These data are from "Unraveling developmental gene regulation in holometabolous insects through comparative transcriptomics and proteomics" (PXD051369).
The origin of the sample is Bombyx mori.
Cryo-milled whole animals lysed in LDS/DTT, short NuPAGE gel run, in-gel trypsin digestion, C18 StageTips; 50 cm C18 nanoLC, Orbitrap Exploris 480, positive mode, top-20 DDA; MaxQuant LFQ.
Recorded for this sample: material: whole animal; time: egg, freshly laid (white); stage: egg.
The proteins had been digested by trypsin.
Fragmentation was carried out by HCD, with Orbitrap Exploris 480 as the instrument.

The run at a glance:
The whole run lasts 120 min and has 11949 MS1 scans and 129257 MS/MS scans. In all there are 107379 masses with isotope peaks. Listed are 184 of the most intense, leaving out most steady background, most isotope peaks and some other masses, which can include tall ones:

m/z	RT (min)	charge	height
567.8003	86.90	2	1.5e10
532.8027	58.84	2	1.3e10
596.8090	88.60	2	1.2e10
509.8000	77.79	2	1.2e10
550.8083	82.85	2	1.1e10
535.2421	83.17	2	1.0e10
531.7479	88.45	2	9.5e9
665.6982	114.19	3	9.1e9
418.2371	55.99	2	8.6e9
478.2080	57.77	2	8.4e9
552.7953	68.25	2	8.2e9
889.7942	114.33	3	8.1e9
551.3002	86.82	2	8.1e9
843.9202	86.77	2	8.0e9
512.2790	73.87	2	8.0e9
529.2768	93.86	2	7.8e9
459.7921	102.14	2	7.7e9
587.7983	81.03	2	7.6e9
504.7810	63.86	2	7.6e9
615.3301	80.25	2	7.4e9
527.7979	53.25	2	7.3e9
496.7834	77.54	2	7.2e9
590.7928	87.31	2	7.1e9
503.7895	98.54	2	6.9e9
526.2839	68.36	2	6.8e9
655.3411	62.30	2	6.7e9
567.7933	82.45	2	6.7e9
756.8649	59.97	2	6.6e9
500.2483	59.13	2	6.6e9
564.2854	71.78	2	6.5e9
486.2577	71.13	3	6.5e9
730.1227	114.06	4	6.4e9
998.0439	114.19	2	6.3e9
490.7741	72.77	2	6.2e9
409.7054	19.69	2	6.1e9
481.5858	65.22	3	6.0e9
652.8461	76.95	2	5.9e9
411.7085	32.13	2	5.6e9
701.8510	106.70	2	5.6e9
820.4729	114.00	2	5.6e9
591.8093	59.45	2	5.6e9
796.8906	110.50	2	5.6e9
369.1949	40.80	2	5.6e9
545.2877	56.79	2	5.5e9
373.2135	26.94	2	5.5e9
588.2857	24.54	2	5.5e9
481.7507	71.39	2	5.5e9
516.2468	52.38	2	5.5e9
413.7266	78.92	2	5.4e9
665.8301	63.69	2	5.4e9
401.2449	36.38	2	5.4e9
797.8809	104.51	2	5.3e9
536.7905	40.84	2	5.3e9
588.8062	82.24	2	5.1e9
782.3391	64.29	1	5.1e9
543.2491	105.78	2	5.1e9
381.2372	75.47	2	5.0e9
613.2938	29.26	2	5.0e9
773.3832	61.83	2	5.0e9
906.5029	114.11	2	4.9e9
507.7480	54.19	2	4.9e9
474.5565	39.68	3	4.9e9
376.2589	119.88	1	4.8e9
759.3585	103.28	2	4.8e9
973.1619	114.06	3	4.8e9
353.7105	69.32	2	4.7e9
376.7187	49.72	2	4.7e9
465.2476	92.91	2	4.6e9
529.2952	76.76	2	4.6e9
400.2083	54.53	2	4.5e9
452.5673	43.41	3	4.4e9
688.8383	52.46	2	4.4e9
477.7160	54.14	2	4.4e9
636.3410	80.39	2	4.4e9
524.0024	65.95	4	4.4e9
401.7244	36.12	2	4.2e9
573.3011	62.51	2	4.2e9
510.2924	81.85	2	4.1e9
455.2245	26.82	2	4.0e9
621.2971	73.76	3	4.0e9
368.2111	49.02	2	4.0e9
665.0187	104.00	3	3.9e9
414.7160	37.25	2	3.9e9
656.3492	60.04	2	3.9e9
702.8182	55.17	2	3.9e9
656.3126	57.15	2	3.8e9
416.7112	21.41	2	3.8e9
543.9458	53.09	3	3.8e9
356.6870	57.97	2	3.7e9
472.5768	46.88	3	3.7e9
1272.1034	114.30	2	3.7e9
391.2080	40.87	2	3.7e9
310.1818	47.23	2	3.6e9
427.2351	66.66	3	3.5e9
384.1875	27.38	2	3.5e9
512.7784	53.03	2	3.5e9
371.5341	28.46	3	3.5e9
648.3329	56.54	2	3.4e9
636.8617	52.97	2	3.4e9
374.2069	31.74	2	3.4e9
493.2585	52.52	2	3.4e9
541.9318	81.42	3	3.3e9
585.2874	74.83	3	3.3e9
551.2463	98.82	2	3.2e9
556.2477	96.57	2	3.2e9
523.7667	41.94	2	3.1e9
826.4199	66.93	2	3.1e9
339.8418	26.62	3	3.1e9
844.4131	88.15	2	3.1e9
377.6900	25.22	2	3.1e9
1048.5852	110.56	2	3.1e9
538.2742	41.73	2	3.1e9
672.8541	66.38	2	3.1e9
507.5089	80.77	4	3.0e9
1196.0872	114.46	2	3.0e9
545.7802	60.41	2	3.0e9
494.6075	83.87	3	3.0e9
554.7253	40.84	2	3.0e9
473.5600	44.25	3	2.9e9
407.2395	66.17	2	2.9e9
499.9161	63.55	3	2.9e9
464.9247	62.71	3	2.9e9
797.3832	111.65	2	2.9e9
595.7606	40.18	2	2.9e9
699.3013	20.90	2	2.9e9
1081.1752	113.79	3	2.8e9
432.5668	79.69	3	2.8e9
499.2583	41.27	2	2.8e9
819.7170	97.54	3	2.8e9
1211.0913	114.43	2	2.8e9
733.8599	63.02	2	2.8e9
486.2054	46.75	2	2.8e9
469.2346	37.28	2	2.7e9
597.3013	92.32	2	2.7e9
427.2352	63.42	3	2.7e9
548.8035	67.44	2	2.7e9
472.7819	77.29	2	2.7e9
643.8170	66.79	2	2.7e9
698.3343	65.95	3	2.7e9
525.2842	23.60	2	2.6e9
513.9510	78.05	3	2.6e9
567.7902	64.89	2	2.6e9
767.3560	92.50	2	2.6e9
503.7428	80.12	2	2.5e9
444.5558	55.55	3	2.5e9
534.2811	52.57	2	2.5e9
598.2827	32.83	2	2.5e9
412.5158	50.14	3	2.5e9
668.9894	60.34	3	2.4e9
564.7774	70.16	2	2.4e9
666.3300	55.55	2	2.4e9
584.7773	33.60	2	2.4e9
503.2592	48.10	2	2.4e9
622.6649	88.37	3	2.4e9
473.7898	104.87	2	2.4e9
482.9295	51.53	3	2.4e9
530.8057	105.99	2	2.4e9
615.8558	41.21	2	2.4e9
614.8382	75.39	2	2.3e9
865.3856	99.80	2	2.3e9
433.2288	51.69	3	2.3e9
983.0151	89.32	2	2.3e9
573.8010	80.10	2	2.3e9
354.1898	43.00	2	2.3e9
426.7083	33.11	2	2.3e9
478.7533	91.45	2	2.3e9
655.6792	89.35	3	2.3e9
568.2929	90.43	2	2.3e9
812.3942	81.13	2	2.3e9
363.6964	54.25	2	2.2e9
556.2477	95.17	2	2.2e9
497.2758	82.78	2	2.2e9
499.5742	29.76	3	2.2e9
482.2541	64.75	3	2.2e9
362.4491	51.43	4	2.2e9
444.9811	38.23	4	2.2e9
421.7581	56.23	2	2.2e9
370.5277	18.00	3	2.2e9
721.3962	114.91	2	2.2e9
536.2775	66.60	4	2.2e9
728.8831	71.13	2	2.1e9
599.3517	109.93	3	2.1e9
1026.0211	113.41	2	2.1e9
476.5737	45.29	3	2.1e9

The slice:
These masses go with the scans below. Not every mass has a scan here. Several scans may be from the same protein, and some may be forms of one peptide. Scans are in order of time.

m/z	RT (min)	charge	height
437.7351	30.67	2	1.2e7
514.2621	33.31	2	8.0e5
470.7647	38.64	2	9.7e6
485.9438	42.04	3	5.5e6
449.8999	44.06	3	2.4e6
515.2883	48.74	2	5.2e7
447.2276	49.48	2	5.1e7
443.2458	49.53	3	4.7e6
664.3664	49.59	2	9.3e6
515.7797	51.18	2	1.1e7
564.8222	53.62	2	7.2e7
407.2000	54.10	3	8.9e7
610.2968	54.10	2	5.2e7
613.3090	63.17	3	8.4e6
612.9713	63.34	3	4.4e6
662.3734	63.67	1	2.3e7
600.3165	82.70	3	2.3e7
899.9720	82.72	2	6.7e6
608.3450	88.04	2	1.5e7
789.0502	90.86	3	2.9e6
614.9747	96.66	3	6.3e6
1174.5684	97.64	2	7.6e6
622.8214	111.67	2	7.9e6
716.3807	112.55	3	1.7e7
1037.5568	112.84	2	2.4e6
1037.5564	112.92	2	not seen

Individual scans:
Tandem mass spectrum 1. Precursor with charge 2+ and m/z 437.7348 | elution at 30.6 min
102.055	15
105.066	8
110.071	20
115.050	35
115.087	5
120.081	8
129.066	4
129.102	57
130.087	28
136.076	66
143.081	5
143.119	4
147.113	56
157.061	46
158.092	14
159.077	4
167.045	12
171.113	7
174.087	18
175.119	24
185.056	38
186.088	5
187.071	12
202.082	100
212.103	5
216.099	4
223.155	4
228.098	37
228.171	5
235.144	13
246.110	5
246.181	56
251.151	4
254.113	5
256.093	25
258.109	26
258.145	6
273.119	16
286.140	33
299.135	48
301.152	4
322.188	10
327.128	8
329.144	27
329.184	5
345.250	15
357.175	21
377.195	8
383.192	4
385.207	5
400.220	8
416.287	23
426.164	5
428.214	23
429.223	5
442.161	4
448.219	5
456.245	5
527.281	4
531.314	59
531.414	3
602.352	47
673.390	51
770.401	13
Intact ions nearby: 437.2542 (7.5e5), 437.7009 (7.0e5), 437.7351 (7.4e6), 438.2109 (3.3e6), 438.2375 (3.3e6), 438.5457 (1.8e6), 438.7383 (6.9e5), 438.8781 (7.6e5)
Peak identities:
147.113,y1 +K
246.181,y2 +V
345.250,y3 +V
416.287,y4 +A
531.314,y5 +D
602.352,y6 +A
673.390,y7 +A
202.082,b2 +SN
273.119,b3 +A
129.102,y1-H2O
130.087,y1-NH3
228.171,y2-H2O
770.401,y8-NH3
185.056,b2-NH3
256.093,b3-NH3
327.128,b4-NH3
442.161,b5-NH3
174.087,a2
429.223,p-NH3(2+)
115.087,internal AA-CO
143.081,internal AA
143.119,internal AV-CO
158.092,internal NA-CO
159.077,internal AD-CO
171.113,internal AV
186.088,internal NA
187.071,internal AD
258.109,internal AAD
286.140,internal DAV
329.144,internal AADA
357.175,internal ADAV
385.207,internal DAVV
Suggested sequence: SNAADAVVK
How sure: 0.99

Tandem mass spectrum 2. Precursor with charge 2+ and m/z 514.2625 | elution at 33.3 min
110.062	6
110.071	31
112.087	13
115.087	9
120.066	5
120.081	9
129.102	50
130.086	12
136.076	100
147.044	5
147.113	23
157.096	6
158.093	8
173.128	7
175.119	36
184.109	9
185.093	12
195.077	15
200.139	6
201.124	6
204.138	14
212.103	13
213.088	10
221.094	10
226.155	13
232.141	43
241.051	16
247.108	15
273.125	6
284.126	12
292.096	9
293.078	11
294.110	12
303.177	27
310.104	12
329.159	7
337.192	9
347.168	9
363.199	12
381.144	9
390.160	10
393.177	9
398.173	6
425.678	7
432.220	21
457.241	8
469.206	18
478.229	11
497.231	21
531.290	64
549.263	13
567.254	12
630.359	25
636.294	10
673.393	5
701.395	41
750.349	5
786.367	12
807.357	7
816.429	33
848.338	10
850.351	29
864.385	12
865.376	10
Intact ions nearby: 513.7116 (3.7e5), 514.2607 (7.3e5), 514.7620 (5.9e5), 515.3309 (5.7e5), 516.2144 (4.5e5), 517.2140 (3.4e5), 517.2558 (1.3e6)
Peak identities:
175.119,y1 +R
303.177,y2 +Q
432.220,y3 +E
531.290,y4 +V
630.359,y5 +V
701.395,y6 +A
816.429,y7 +D
457.241,y8(2+) +P
212.103,b2 +NP
398.173,b4 +DA
497.231,b5 +V
158.093,y1-NH3
195.077,b2-NH3
310.104,b3-NH3
381.144,b4-NH3
184.109,a2
284.126,internal PDA
112.087,imm(R-NH3)
Suggested sequence: NPDAVVEQR
How sure: 0.99

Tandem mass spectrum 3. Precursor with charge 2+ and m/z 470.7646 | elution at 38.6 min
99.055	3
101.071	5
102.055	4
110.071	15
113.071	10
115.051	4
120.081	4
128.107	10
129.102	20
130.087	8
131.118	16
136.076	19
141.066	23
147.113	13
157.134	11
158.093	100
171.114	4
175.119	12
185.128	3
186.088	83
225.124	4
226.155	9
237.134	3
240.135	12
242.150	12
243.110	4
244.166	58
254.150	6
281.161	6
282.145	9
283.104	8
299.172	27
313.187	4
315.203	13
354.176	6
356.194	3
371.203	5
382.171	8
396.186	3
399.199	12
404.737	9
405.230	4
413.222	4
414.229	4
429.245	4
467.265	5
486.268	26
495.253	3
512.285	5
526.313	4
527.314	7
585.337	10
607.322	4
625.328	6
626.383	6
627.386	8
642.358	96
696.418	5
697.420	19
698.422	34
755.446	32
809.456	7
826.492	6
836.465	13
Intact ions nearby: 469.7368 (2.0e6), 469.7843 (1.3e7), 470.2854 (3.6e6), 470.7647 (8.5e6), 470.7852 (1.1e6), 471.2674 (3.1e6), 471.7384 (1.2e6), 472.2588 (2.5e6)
Peak identities:
147.113,y1 +K
244.166,y2 +P
315.203,y3 +A
429.245,y4 +N
486.268,y5 +G
585.337,y6 +V
642.358,y7 +G
755.446,y8 +I
186.088,b2 +NA
299.172,b3 +I
356.194,b4 +G
512.285,b6 +VG
129.102,y1-H2O
130.087,y1-NH3
226.155,y2-H2O
625.328,y7-NH3
809.456,y9-NH3
405.230,y9-NH3(2+)
281.161,b3-H2O
282.145,b3-NH3
495.253,b6-NH3
158.093,a2
157.134,internal AI-CO
171.114,internal IG
185.128,internal AI
242.150,internal AIG
243.110,internal GNA
Suggested sequence: NAIGVGNAPK
How sure: 0.99

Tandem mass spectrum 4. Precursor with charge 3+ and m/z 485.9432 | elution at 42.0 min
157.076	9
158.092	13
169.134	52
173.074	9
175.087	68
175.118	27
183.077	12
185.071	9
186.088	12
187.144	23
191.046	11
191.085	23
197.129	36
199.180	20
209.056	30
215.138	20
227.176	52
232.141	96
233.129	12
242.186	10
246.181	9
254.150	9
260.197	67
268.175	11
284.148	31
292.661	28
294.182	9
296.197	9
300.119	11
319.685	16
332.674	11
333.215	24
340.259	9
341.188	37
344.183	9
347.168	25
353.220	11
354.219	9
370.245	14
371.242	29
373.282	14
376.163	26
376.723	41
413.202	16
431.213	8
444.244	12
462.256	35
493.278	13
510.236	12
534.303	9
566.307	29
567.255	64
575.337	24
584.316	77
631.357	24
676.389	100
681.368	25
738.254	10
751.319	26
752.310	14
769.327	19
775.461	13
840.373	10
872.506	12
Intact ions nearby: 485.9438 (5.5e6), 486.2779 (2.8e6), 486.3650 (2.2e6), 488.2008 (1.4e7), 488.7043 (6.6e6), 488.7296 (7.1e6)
Peak identities:
246.181,y2 +VK
333.215,y3 +S
462.256,y4 +E
575.337,y5 +I
676.389,y6 +T
775.461,y7 +V
872.506,y8 +P
584.316,b5
292.661,b5(2+)
681.368,b6 +P
341.188,b6(2+)
444.244,y4-H2O
268.175,b2-NH3
566.307,b5-H2O
284.148,b5-NH3(2+)
332.674,b6-NH3(2+)
300.119,internal PSD
344.183,internal TIE
413.202,internal DPVT
431.213,internal TIES
Suggested sequence: KRPSDPVTIESVK
How sure: 0.99

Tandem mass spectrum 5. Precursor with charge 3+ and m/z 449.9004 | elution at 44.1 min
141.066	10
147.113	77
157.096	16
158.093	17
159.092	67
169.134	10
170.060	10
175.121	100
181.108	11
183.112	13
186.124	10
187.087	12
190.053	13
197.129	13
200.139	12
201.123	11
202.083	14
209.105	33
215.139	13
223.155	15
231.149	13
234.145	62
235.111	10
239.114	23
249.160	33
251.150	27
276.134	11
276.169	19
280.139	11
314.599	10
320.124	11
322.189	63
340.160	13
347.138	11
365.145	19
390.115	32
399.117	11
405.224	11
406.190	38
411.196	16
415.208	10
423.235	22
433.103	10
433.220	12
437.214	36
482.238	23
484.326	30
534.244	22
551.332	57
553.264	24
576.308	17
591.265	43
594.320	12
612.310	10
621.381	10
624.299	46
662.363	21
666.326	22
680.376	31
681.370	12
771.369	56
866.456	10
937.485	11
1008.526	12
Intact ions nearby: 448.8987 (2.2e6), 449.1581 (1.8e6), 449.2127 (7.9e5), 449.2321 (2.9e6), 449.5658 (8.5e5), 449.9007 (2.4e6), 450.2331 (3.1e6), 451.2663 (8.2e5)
Peak identities:
147.113,y1 +K
551.332,y4 +TFR
276.169,y4(2+)
680.376,y5 +E
866.456,y6 +W
937.485,y7 +A
1008.526,y8 +A
340.160,b3 +TTH
411.196,b4 +A
482.238,b5 +A
662.363,y5-H2O
280.139,internal HAA
405.224,internal TFR
159.092,imm(W)
Suggested sequence: TTHAAWETFRK
How sure: 0.99

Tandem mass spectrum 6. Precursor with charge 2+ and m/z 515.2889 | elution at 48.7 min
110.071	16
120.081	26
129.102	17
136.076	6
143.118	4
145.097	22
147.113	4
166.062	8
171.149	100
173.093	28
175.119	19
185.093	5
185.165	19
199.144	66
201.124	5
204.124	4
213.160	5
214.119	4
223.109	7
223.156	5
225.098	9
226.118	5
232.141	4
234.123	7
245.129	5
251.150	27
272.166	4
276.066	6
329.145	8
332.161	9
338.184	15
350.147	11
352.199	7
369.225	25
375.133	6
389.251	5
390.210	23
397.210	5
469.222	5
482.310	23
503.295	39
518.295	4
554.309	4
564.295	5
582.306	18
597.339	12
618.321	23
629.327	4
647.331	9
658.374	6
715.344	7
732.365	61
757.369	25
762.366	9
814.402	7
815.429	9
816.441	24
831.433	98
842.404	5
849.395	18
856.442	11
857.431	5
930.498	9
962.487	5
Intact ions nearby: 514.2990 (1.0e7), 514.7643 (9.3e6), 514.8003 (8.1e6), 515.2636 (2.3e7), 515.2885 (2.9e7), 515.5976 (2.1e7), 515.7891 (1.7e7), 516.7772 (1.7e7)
Peak identities:
175.119,y1 +R
390.210,y4 +GSA
503.295,y5 +L
618.321,y6 +D
732.365,y7 +N
831.433,y8 +V
930.498,y9 +V
199.144,b2 +VV
715.344,y7-NH3
814.402,y8-NH3
171.149,a2
214.119,internal VN
329.145,internal VND
Suggested sequence: VVVNDLGSAR
How sure: 0.99
Likely co-fragmented peptide: LHSPFLSDEENKK, charge 3, m/z 515.26; its peaks: y1 147.113, b2 251.150, b3 338.184, y3 389.251, y4 518.295, b5 582.306, y6 762.366, y7 849.395

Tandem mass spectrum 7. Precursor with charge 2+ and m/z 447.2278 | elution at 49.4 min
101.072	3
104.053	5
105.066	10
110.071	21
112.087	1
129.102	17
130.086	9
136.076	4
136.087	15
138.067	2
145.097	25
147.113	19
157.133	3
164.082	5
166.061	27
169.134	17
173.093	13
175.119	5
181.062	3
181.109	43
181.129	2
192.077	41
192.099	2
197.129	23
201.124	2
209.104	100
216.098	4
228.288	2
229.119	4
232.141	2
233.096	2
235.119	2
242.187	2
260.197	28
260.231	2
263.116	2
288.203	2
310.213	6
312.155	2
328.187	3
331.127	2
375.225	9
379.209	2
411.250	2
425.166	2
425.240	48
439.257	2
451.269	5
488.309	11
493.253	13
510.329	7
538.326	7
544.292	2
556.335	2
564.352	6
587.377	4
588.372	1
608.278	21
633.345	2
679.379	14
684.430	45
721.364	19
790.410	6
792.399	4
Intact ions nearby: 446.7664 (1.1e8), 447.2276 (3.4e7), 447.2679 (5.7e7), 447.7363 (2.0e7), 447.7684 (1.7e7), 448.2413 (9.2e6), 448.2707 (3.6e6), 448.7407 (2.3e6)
Peak identities:
175.119,y1 +R
232.141,y2 +G
379.209,y3 +F
493.253,y4 +N
608.278,y5 +D
721.364,y6 +I
792.399,y7 +A
173.093,b2 +TA
145.097,a2
112.087,imm(R-NH3)
Suggested sequence: TAIDNFGR
How sure: 0.90
Likely co-fragmented peptide: AHPVLDLK, charge 2, m/z 446.77; its peaks: y1 147.113, b2 209.104, y2 260.197, y3 375.225, y4 488.309, y5 587.377, y6 684.430

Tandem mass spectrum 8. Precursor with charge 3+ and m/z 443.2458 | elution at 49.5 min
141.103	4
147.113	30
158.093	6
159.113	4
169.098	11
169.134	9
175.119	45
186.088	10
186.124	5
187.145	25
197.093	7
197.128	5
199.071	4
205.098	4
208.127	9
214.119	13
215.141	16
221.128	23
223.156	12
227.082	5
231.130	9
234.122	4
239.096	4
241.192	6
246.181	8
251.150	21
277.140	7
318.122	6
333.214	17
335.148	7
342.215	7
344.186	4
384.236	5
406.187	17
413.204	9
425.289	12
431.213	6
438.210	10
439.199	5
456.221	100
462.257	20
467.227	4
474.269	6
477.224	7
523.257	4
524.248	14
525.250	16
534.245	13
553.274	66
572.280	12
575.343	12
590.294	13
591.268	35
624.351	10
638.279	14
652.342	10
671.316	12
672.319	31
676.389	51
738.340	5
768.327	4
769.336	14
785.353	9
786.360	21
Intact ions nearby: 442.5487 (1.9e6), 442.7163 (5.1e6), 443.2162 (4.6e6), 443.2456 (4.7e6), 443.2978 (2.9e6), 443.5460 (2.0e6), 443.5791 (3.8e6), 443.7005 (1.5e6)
Compared with scan 4, the neutral mass is about 128.09 Da lighter. The peaks in common include scan 4's y2, y3, y4, y5 and y6. Shifted by that mass, divided by the ion's charge: that scan's b5 to 456.221 (b4 here), b6 to 553.274 (b5 here), b6(2+) to 277.140 (b5(2+) here).
Peak identities:
147.113,y1 +K
246.181,y2 +V
333.214,y3 +S
462.257,y4 +E
575.343,y5 +I
676.389,y6 +T
456.221,b4
553.274,b5 +P
277.140,b5(2+)
652.342,b6 +V
438.210,b4-H2O
439.199,b4-NH3
624.351,a6
413.204,internal DPVT
431.213,internal TIES
Suggested sequence: RPSDPVTIESVK
How sure: 0.99

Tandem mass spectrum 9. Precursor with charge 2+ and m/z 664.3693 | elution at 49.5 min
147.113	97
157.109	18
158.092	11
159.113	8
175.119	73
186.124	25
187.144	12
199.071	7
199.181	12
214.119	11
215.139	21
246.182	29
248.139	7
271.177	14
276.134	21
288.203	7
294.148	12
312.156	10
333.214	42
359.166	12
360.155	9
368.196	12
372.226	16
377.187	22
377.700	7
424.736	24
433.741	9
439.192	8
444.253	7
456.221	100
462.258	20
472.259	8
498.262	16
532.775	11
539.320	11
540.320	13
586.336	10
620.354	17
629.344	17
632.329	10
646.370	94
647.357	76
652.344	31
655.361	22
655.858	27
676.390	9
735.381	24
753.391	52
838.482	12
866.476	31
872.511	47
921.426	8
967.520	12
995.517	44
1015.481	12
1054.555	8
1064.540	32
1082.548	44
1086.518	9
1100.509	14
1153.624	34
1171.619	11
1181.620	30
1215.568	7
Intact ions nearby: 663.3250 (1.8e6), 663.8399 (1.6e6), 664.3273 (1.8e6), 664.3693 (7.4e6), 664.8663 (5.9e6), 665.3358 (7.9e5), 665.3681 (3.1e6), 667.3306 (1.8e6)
Same neutral mass as scan 8, in a different charge state and at about the same time. Shared peaks include that scan's b4, b6, y1, y2, y3, y4 and y6.
Peak identities:
147.113,y1 +K
246.182,y2 +V
333.214,y3 +S
462.258,y4 +E
676.390,y6 +TI
872.511,y8 +PV
1171.619,y11 +PSD
456.221,b4
652.344,b6 +PV
753.391,b7 +T
866.476,b8 +I
433.741,b8(2+)
995.517,b9 +E
498.262,b9(2+)
1082.548,b10 +S
1181.620,b11 +V
439.192,b4-NH3
735.381,b7-H2O
368.196,b7-H2O(2+)
424.736,b8-H2O(2+)
1064.540,b10-H2O
532.775,b10-H2O(2+)
838.482,a8
967.520,a9
1054.555,a10
1153.624,a11
655.361,p-H2O(2+)
655.858,p-NH3(2+)
187.144,internal TI-CO
215.139,internal TI
312.156,internal DPV
Suggested sequence: RPSDPVTIESVK
How sure: 0.90

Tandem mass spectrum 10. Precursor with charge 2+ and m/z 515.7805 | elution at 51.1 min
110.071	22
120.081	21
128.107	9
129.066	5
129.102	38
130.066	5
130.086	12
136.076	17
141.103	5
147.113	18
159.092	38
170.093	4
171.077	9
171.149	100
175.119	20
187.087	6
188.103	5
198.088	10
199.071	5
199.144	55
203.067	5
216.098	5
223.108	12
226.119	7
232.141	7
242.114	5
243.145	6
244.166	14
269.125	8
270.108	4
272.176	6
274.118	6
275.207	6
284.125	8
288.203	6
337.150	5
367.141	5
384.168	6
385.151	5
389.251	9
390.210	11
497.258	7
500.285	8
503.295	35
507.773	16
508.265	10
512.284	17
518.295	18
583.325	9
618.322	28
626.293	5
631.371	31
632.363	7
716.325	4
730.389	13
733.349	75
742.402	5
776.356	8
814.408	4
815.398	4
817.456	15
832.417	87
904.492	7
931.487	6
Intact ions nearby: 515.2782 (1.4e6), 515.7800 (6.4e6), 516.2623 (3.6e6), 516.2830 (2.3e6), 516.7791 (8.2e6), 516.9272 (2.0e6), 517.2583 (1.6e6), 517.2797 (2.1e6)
Against scan 6, the neutral mass is about 0.98 Da heavier. Recurring here: scan 6's b2, y1, y4, y5 and y6. Moved by the same mass: that scan's y7 to 733.349, y8 to 832.417, y9 to 931.487.
Peak identities:
175.119,y1 +R
390.210,y4 +GSA
503.295,y5 +L
618.322,y6 +D
733.349,y7 +N(deam)
832.417,y8 +V
931.487,y9 +V
199.144,b2 +VV
243.145,y5-H2O(2+)
716.325,y7-NH3
814.408,y8-H2O
815.398,y8-NH3
171.149,a2
198.088,internal GSA-H2O
216.098,internal GSA
Suggested sequence: VVVN(deam)DLGSAR
How sure: 0.99

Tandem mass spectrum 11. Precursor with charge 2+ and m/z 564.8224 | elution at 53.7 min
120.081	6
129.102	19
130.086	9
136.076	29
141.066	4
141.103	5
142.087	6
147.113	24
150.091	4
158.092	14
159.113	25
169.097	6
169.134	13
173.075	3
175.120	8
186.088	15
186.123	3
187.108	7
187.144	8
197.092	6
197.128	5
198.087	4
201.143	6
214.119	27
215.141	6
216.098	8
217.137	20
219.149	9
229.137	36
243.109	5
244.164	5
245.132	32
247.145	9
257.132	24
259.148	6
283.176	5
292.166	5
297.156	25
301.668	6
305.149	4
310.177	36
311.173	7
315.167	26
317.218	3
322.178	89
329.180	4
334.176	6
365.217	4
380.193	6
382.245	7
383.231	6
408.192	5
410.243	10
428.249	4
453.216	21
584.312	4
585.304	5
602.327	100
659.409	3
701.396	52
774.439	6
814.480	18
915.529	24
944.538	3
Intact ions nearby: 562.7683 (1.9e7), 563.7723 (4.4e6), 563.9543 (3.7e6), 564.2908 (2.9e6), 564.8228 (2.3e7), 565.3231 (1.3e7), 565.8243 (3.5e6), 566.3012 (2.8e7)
Peak identities:
175.120,y1 +R
602.327,y6
301.668,y6(2+)
701.396,y7 +V
814.480,y8 +I
915.529,y9 +T
214.119,b2 +VN
315.167,b3 +T
428.249,b4 +I
158.092,y1-NH3
584.312,y6-H2O
585.304,y6-NH3
197.092,b2-NH3
297.156,b3-H2O
410.243,b4-H2O
186.123,a2
311.173,internal NTI-H2O
329.180,internal NTI
Suggested sequence: VNTIVPTAASR
How sure: 0.99
Likely co-fragmented peptide: NAGIDGSVVVAK, charge 2, m/z 565.31; its peaks: y1 147.113, b2 186.088, b3 243.109, y3 317.218, y7 659.409, y8 774.439, y10 944.538

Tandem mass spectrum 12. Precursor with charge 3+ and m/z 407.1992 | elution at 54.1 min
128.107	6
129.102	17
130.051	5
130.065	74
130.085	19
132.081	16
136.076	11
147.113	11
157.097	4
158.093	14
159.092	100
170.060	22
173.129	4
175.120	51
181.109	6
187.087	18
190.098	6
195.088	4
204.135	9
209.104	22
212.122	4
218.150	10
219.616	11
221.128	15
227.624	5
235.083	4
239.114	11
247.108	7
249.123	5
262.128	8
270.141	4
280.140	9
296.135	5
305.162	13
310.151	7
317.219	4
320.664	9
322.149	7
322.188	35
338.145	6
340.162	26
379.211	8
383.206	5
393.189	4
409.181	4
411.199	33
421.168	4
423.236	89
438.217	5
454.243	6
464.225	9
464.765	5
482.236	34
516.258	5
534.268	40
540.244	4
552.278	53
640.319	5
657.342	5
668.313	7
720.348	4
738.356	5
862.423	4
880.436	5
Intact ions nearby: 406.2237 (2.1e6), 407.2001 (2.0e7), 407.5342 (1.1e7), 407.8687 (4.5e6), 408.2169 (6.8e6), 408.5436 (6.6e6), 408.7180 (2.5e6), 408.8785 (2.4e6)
Compared with scan 5, this peptide measures about 128.10 Da lighter. The peaks in common include that scan's b3, b4 and b5. Moved by the same mass, divided by the ion's charge: that scan's y4 to 423.236 (y3 here), y4(2+) to 212.122 (y3(2+) here), y5 to 552.278 (y4 here), y6 to 738.356 (y5 here), y8 to 880.436 (y7 here).
Peak identities:
175.120,y1 +R
322.188,y2 +F
423.236,y3 +T
212.122,y3(2+)
552.278,y4 +E
738.356,y5 +W
880.436,y7 +AA
340.162,b3 +TTH
411.199,b4 +A
482.236,b5 +A
668.313,b6 +W
158.093,y1-NH3
305.162,y2-NH3
534.268,y4-H2O
720.348,y5-H2O
862.423,y7-H2O
322.149,b3-H2O
393.189,b4-H2O
464.225,b5-H2O
383.206,a4
454.243,a5
640.319,a6
181.109,internal HA-CO
209.104,internal HA
221.128,internal TF-CO
239.114,internal TH
249.123,internal TF
280.140,internal HAA
310.151,internal THA
159.092,imm(W)
Suggested sequence: TTHAAWETFR
How sure: 0.99

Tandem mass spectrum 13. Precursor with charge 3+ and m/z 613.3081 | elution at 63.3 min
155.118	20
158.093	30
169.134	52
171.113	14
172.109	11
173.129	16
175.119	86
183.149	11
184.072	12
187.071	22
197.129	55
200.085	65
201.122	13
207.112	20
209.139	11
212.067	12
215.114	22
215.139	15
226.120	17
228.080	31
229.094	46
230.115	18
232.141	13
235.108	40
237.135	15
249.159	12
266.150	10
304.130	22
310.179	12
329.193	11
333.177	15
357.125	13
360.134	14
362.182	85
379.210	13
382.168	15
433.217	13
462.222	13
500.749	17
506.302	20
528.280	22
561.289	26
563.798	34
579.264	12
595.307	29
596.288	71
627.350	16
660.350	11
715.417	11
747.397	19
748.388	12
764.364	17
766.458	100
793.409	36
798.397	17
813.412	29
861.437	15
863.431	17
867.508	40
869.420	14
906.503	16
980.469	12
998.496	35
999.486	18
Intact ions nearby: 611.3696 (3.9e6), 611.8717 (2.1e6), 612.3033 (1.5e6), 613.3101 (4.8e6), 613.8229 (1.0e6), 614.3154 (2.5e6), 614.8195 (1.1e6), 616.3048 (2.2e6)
Peak identities:
333.177,y3 +GEK
462.222,y4 +E
561.289,y5 +V
660.350,y6 +V
747.397,y7 +S
861.437,y8 +N
528.280,b6
627.350,b7 +V
813.412,b9 +AD
226.120,b2-H2O
Suggested sequence: DKGGVAVADYNSVVEGEK with an M+1 precursor
How sure: 0.90

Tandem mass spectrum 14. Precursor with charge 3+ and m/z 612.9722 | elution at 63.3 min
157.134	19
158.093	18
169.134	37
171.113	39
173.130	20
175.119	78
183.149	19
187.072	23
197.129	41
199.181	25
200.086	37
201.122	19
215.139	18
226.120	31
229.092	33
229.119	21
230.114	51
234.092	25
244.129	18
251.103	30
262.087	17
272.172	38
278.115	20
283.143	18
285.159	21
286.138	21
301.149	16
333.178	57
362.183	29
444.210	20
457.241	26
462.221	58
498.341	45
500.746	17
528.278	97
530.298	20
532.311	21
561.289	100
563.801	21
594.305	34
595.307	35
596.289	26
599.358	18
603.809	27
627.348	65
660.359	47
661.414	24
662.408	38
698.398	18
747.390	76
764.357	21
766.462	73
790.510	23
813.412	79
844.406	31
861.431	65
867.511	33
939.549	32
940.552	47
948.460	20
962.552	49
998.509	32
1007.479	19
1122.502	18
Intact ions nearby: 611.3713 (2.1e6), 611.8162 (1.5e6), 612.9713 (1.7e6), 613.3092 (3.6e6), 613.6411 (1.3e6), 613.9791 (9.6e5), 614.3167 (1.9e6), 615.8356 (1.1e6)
Peak identities:
333.178,y3 +GEK
462.221,y4 +E
561.289,y5 +V
660.359,y6 +V
747.390,y7 +S
861.431,y8 +N
244.129,b2 +DK
301.149,b3 +G
457.241,b5 +GV
528.278,b6 +A
627.348,b7 +V
813.412,b9 +AD
444.210,y4-H2O
844.406,y8-NH3
1007.479,y9-NH3
1122.502,y10-NH3
226.120,b2-H2O
283.143,b3-H2O
286.138,internal VAD
Suggested sequence: DKGGVAVADYNSVVEGEK
How sure: 0.99

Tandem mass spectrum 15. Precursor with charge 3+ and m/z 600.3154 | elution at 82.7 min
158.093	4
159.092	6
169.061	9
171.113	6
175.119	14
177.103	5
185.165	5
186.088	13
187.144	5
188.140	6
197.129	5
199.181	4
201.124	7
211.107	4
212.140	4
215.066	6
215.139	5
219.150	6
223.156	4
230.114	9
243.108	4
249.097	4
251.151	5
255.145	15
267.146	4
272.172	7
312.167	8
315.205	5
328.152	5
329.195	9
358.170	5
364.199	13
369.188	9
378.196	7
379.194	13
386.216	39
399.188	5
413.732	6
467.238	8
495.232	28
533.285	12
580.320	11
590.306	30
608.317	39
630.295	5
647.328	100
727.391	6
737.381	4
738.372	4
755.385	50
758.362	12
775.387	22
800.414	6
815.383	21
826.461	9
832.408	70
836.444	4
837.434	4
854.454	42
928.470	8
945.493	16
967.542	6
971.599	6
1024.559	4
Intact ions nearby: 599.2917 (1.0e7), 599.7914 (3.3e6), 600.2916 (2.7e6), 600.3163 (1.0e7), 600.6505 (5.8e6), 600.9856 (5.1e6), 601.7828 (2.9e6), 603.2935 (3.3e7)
Peak identities:
175.119,y1 +R
272.172,y2 +P
329.195,y3 +G
386.216,y4 +G
533.285,y5 +F
267.146,y5(2+)
590.306,y6 +G
647.328,y7 +G
775.387,y8 +Q
832.408,y9 +G
945.493,y10 +L
230.114,b2 +TQ
358.170,b3 +Q
495.232,b4 +H
608.317,b5 +I
755.385,b6 +F
378.196,b6(2+)
854.454,b7 +V
967.542,b8 +L
1024.559,b9 +G
158.093,y1-NH3
255.145,y2-NH3
312.167,y3-NH3
369.188,y4-NH3
630.295,y7-NH3
758.362,y8-NH3
815.383,y9-NH3
928.470,y10-NH3
737.381,b6-H2O
836.444,b7-H2O
837.434,b7-NH3
467.238,a4
580.320,a5
727.391,a6
826.461,a7
171.113,internal LG
186.088,internal GQ
223.156,internal HI-CO
243.108,internal GQG
251.151,internal HI
Suggested sequence: TQQHIFVLGQGGFGGPR
How sure: 0.99

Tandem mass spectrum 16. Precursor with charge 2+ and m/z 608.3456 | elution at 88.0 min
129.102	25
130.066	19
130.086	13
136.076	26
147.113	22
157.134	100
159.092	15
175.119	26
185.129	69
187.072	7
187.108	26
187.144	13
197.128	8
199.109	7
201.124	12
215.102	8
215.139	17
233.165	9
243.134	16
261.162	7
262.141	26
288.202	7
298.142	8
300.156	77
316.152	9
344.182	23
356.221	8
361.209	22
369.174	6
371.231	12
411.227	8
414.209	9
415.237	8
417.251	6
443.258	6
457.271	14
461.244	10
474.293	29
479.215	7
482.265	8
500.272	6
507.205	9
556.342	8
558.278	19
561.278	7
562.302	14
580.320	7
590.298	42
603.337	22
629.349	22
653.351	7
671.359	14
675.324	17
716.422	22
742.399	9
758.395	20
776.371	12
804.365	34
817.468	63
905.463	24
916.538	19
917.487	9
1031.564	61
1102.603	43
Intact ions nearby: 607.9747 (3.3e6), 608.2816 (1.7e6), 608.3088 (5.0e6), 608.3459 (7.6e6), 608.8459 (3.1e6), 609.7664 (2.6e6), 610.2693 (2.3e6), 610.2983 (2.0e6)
Peak identities:
147.113,y1 +K
262.141,y2 +D
361.209,y3 +V
474.293,y4 +L
603.337,y5 +E
716.422,y6 +L
817.468,y7 +T
916.538,y8 +V
1031.564,y9 +D
1102.603,y10 +A
185.129,b2 +IA
300.156,b3 +D
500.272,b5 +VT
742.399,b7 +LE
129.102,y1-H2O
130.086,y1-NH3
344.182,y3-NH3
457.271,y4-NH3
482.265,b5-H2O
157.134,a2
187.072,internal AD
187.108,internal DV-CO
187.144,internal TL-CO
197.128,internal TL-H2O
201.124,internal VT
215.102,internal DV
215.139,internal TL
243.134,internal LE
298.142,internal DVT-H2O
316.152,internal DVT
356.221,internal LEL
Suggested sequence: IADVTLELVDK
How sure: 0.99

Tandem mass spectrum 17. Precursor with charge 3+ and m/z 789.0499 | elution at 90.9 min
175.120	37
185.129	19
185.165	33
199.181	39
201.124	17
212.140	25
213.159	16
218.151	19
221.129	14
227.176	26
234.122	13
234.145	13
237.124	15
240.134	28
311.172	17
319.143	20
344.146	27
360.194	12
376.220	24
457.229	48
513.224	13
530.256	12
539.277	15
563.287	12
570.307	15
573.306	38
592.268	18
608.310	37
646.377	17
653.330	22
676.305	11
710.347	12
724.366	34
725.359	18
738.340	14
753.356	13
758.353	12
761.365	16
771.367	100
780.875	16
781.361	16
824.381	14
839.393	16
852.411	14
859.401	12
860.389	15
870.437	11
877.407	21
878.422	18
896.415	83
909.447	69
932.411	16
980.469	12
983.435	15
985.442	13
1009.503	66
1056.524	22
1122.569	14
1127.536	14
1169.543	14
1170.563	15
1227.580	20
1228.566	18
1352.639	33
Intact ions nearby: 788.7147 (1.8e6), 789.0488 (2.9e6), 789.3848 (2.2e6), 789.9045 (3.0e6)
Peak identities:
218.151,y2 +AK
376.220,y4 +SA
539.277,y5 +Y
653.330,y6 +N
724.366,y7 +A
852.411,y8 +Q
909.447,y9 +G
1056.524,y10 +F
1170.563,y11 +N
1227.580,y12 +G
213.159,b2 +IV
360.194,b3 +M(ox)
877.407,b9
201.124,y2-NH3
530.256,b5-H2O
859.401,b9-H2O
860.389,b9-NH3
185.165,a2
319.143,internal FGN
Suggested sequence: IVM(ox)TSSNAGLFGNFGQANYSAAK with an M+1 precursor
How sure: 0.99

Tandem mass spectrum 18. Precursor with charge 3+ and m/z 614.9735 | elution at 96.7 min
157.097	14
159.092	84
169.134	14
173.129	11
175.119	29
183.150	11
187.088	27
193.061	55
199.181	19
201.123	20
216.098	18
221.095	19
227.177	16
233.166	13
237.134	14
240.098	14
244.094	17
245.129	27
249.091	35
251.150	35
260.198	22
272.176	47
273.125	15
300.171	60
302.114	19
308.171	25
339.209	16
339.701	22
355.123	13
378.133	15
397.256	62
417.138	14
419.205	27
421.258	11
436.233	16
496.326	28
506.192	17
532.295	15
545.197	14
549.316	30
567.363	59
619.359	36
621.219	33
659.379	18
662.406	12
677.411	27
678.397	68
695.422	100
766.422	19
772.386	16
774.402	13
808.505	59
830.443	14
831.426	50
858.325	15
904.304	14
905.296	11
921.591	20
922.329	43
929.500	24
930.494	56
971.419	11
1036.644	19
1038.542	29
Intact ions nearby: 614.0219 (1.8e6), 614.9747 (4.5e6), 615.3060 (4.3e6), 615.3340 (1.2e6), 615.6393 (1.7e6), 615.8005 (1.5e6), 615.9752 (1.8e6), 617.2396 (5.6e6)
Peak identities:
260.198,y2 +LK
397.256,y3 +H
496.326,y4 +V
567.363,y5 +A
695.422,y6 +Q
808.505,y7 +I
921.591,y8 +L
249.091,b2 +M(ox)T
378.133,b3 +E
506.192,b4 +Q
621.219,b5 +D
922.329,b7 +WD
678.397,y6-NH3
339.701,y6-NH3(2+)
858.325,b7-CH4SO
905.296,b7-NH3
971.419,b8-CH4SO
221.095,a2
199.181,internal LI-CO
216.098,internal QD-CO
227.177,internal LI
237.134,internal VH
244.094,internal QD
251.150,internal HL
302.114,internal DW
308.171,internal AVH
421.258,internal AVHL
436.233,internal QAVH
545.197,internal QDWD
159.092,imm(W)
Suggested sequence: M(ox)TEQDWDLIQAVHLK
How sure: 0.99

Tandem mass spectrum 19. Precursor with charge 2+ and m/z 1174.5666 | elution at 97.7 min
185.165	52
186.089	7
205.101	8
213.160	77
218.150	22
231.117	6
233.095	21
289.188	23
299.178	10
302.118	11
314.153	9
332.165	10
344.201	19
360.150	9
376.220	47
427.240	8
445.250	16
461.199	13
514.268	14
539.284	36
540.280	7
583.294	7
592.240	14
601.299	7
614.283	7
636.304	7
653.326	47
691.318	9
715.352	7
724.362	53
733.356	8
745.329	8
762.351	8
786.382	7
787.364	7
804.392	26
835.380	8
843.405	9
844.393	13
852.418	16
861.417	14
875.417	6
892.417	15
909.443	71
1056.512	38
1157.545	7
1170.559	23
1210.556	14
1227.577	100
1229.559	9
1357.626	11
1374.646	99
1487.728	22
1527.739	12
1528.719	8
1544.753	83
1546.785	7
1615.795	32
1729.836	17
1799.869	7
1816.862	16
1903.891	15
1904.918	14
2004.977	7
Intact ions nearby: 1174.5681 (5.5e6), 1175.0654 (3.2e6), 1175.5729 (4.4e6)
Peak identities:
218.150,y2 +AK
289.188,y3 +A
376.220,y4 +S
539.284,y5 +Y
653.326,y6 +N
724.362,y7 +A
852.418,y8 +Q
909.443,y9 +G
1056.512,y10 +F
1170.559,y11 +N
1227.577,y12 +G
1374.646,y13 +F
1487.728,y14 +L
1544.753,y15 +G
1615.795,y16 +A
1729.836,y17 +N
1816.862,y18 +S
1903.891,y19 +S
213.160,b2 +IV
344.201,b3 +M
445.250,b4 +T
733.356,b7 +SSN
804.392,b8 +A
861.417,b9 +G
636.304,y6-NH3
892.417,y9-NH3
1210.556,y12-NH3
1357.626,y13-NH3
427.240,b4-H2O
514.268,b5-H2O
601.299,b6-H2O
715.352,b7-H2O
786.382,b8-H2O
787.364,b8-NH3
843.405,b9-H2O
844.393,b9-NH3
185.165,a2
186.089,internal NA
205.101,internal MT-CO
231.117,internal VM
233.095,internal MT
314.153,internal VMT-H2O
332.165,internal VMT
360.150,internal SSNA
Suggested sequence: IVMTSSNAGLFGNFGQANYSAAK
How sure: 0.99

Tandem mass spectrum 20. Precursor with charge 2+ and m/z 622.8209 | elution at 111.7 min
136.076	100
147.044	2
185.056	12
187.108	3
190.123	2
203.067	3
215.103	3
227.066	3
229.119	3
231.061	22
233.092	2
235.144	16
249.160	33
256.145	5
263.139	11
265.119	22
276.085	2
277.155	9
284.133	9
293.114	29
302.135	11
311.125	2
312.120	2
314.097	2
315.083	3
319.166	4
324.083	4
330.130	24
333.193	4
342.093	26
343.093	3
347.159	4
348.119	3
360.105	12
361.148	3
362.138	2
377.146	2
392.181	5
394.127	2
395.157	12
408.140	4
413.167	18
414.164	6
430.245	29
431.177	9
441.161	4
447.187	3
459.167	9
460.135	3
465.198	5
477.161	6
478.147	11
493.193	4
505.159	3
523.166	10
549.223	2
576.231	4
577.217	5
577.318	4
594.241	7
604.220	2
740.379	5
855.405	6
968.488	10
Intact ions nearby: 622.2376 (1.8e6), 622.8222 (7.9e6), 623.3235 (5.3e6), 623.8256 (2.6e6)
Peak identities:
333.193,y2 +WK
430.245,y3 +P
577.318,y4 +F
740.379,y5 +Y
855.405,y6 +D
968.488,y7 +L
277.155,b2 +YL
249.160,a2
392.181,internal LDY
136.076,imm(Y)
Suggested sequence: YLLDYFPWK
How sure: 0.99

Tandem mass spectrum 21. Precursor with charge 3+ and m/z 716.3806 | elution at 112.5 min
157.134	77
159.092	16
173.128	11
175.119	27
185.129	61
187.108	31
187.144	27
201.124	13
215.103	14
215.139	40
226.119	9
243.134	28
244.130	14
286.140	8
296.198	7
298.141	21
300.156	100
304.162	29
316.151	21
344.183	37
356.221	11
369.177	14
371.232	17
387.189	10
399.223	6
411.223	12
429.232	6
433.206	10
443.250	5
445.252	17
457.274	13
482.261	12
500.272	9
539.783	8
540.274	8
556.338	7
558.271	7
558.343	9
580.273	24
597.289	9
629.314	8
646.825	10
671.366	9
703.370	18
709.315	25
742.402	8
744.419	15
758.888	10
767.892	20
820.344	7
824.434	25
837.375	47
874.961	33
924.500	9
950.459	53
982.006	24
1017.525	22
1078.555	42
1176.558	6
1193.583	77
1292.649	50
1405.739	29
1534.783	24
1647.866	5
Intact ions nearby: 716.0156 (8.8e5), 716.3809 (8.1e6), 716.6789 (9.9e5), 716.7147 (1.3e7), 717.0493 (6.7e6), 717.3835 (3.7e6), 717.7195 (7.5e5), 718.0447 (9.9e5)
Compared with scan 16, the neutral mass is about 931.44 Da heavier. Shared peaks include that scan's b2, b3, b5 and b7. Moved by the same mass: that scan's y1 to 1078.555 (y8 here), y2 to 1193.583 (y9 here), y3 to 1292.649 (y10 here), y4 to 1405.739 (y11 here), y5 to 1534.783 (y12 here).
Peak identities:
175.119,y1 +R
304.162,y2 +E
433.206,y3 +E
580.273,y4 +F
709.315,y5 +E
837.375,y6 +Q
950.459,y7 +L
1078.555,y8 +K
539.783,y8(2+)
1193.583,y9 +D
597.289,y9(2+)
1292.649,y10 +V
646.825,y10(2+)
1405.739,y11 +L
703.370,y11(2+)
1534.783,y12 +E
767.892,y12(2+)
1647.866,y13 +L
824.434,y13(2+)
874.961,y14(2+) +T
924.500,y15(2+) +V
982.006,y16(2+) +D
1017.525,y17(2+) +A
185.129,b2 +IA
300.156,b3 +D
399.223,b4 +V
500.272,b5 +T
742.402,b7 +LE
820.344,y6-NH3
1176.558,y9-NH3
758.888,y12-H2O(2+)
482.261,b5-H2O
157.134,a2
371.232,a4
173.128,internal VT-CO
187.108,internal DV-CO
187.144,internal TL-CO
201.124,internal VT
215.103,internal DV
215.139,internal TL
243.134,internal LE
244.130,internal DK
286.140,internal ADV
298.141,internal DVT-H2O
316.151,internal DVT
344.183,internal TLE
356.221,internal LEL
387.189,internal ADVT
429.232,internal DVTL
443.250,internal VTLE
Suggested sequence: IADVTLELVDKLQEFEER
How sure: 0.99

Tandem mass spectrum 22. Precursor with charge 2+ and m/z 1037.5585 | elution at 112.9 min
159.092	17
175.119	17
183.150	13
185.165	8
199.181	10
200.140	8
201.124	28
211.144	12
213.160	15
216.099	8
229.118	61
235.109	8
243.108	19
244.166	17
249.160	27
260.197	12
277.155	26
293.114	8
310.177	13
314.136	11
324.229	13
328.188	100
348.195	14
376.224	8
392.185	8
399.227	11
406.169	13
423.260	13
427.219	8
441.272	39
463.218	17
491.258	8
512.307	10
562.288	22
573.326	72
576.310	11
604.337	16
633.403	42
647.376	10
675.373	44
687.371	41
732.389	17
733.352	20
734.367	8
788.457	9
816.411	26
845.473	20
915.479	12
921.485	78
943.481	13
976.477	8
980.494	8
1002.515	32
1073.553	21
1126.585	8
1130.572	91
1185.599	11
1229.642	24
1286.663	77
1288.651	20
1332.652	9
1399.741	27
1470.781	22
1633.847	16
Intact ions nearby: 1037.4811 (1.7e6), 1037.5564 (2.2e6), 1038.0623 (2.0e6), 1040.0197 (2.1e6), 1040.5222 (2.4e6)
Peak identities:
260.197,y2 +LK
573.326,y5 +PTD
687.371,y6 +N
816.411,y7 +E
915.479,y8 +V
1002.515,y9 +S
1073.553,y10 +A
1130.572,y11 +G
1229.642,y12 +V
1286.663,y13 +G
1399.741,y14 +L
1470.781,y15 +A
1633.847,y16 +Y
229.118,b2 +DL
328.188,b3 +V
441.272,b4 +I
604.337,b5 +Y
675.373,b6 +A
788.457,b7 +L
845.473,b8 +G
310.177,b3-H2O
423.260,b4-H2O
201.124,a2
647.376,a6
185.165,internal LV-CO
213.160,internal LV
216.099,internal GAS
235.109,internal YA
249.160,internal IY-CO
277.155,internal IY
314.136,internal PTD
348.195,internal IYA
376.224,internal VIY
427.219,internal PTDL
Suggested sequence: DLVIYALGVGASVENPTDLK
How sure: 0.99

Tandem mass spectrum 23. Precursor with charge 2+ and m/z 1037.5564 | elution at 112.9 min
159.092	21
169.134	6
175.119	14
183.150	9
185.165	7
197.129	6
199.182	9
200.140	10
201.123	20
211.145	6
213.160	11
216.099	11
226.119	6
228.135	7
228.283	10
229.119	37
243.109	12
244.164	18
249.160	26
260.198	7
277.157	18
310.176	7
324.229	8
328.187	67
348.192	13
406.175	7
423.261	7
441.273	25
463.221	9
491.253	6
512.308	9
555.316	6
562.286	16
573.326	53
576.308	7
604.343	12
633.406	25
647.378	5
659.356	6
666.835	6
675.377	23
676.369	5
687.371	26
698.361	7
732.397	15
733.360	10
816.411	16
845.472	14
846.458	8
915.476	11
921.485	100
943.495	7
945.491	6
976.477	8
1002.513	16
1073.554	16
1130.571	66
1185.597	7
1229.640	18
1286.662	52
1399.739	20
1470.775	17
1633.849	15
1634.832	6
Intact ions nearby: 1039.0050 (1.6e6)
The same precursor as scan 22 and at about the same time. The peaks in common include scan 22's y9, y10, y11, y12, y13, y14, y15 and y16.
Peak identities:
260.198,y2 +LK
573.326,y5 +PTD
687.371,y6 +N
816.411,y7 +E
915.476,y8 +V
1002.513,y9 +S
1073.554,y10 +A
1130.571,y11 +G
1229.640,y12 +V
1286.662,y13 +G
1399.739,y14 +L
1470.775,y15 +A
1633.849,y16 +Y
229.119,b2 +DL
328.187,b3 +V
441.273,b4 +I
675.377,b6 +YA
845.472,b8 +LG
555.316,y5-H2O
310.176,b3-H2O
423.261,b4-H2O
201.123,a2
647.378,a6
185.165,internal LV-CO
213.160,internal LV
216.099,internal GAS
228.135,internal VGA
249.160,internal IY-CO
277.157,internal IY
348.192,internal IYA
Suggested sequence: DLVIYALGVGASVENPTDLK
How sure: 0.99

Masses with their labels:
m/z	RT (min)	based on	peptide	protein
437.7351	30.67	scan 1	SNAADAVVK	Peroxisomal multifunctional enzyme type 2 (A0A8R2AN00)
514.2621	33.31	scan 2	NPDAVVEQR	Peroxisomal multifunctional enzyme type 2 (A0A8R2AN00)
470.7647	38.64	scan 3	NAIGVGNAPK	Peroxisomal multifunctional enzyme type 2 (A0A8R2AN00)
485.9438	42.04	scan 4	KRPSDPVTIESVK	Peroxisomal multifunctional enzyme type 2 (A0A8R2AN00)
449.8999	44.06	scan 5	TTHAAWETFRK	Peroxisomal multifunctional enzyme type 2 (A0A8R2AN00)
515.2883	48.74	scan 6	VVVNDLGSAR	Peroxisomal multifunctional enzyme type 2 (A0A8R2AN00)
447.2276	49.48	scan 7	TAIDNFGR	Peroxisomal multifunctional enzyme type 2 (A0A8R2AN00)
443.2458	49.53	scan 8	RPSDPVTIESVK	Peroxisomal multifunctional enzyme type 2 (A0A8R2AN00)
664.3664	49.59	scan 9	RPSDPVTIESVK	Peroxisomal multifunctional enzyme type 2 (A0A8R2AN00)
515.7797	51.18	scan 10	VVVN(deam)DLGSAR	Peroxisomal multifunctional enzyme type 2 (A0A8R2AN00)
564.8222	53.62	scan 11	VNTIVPTAASR	Peroxisomal multifunctional enzyme type 2 (A0A8R2AN00)
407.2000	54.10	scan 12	TTHAAWETFR	Peroxisomal multifunctional enzyme type 2 (A0A8R2AN00)
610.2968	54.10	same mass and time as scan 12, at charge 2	TTHAAWETFR	Peroxisomal multifunctional enzyme type 2 (A0A8R2AN00)
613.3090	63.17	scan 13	DKGGVAVADYNSVVEGEK with an M+1 precursor	Peroxisomal multifunctional enzyme type 2 (A0A8R2AN00)
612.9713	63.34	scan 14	DKGGVAVADYNSVVEGEK	Peroxisomal multifunctional enzyme type 2 (A0A8R2AN00)
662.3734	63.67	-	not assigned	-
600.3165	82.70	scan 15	TQQHIFVLGQGGFGGPR	Peroxisomal multifunctional enzyme type 2 (A0A8R2AN00)
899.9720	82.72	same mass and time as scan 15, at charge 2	TQQHIFVLGQGGFGGPR	Peroxisomal multifunctional enzyme type 2 (A0A8R2AN00)
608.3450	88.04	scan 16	IADVTLELVDK	Peroxisomal multifunctional enzyme type 2 (A0A8R2AN00)
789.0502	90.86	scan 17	IVM(ox)TSSNAGLFGNFGQANYSAAK with an M+1 precursor	Peroxisomal multifunctional enzyme type 2 (A0A8R2AN00)
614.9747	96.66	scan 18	M(ox)TEQDWDLIQAVHLK	Peroxisomal multifunctional enzyme type 2 (A0A8R2AN00)
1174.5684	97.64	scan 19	IVMTSSNAGLFGNFGQANYSAAK	Peroxisomal multifunctional enzyme type 2 (A0A8R2AN00)
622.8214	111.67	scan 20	YLLDYFPWK	TBC1 domain family member 15 (A0A8R2C7J6)
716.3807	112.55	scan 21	IADVTLELVDKLQEFEER	Peroxisomal multifunctional enzyme type 2 (A0A8R2AN00)
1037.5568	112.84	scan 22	DLVIYALGVGASVENPTDLK	Peroxisomal multifunctional enzyme type 2 (A0A8R2AN00)
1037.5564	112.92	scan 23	DLVIYALGVGASVENPTDLK	Peroxisomal multifunctional enzyme type 2 (A0A8R2AN00)

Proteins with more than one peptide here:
- Scans 1, 2, 3, 4, 5, 6, 7, 8, 9, 10, 11, 12, 13, 14, 15, 16, 17, 18, 19, 21, 22 and 23: 17 peptides of Peroxisomal multifunctional enzyme type 2 (101745499, A0A8R2AN00). These scans cover residues 35-44, 50-58, 62-79, 83-90, 109-123, 128-138, 144-166, 187-197, 257-269, 287-304, 324-343, 440-456, 460-469 and 471-479 of its 722 residues.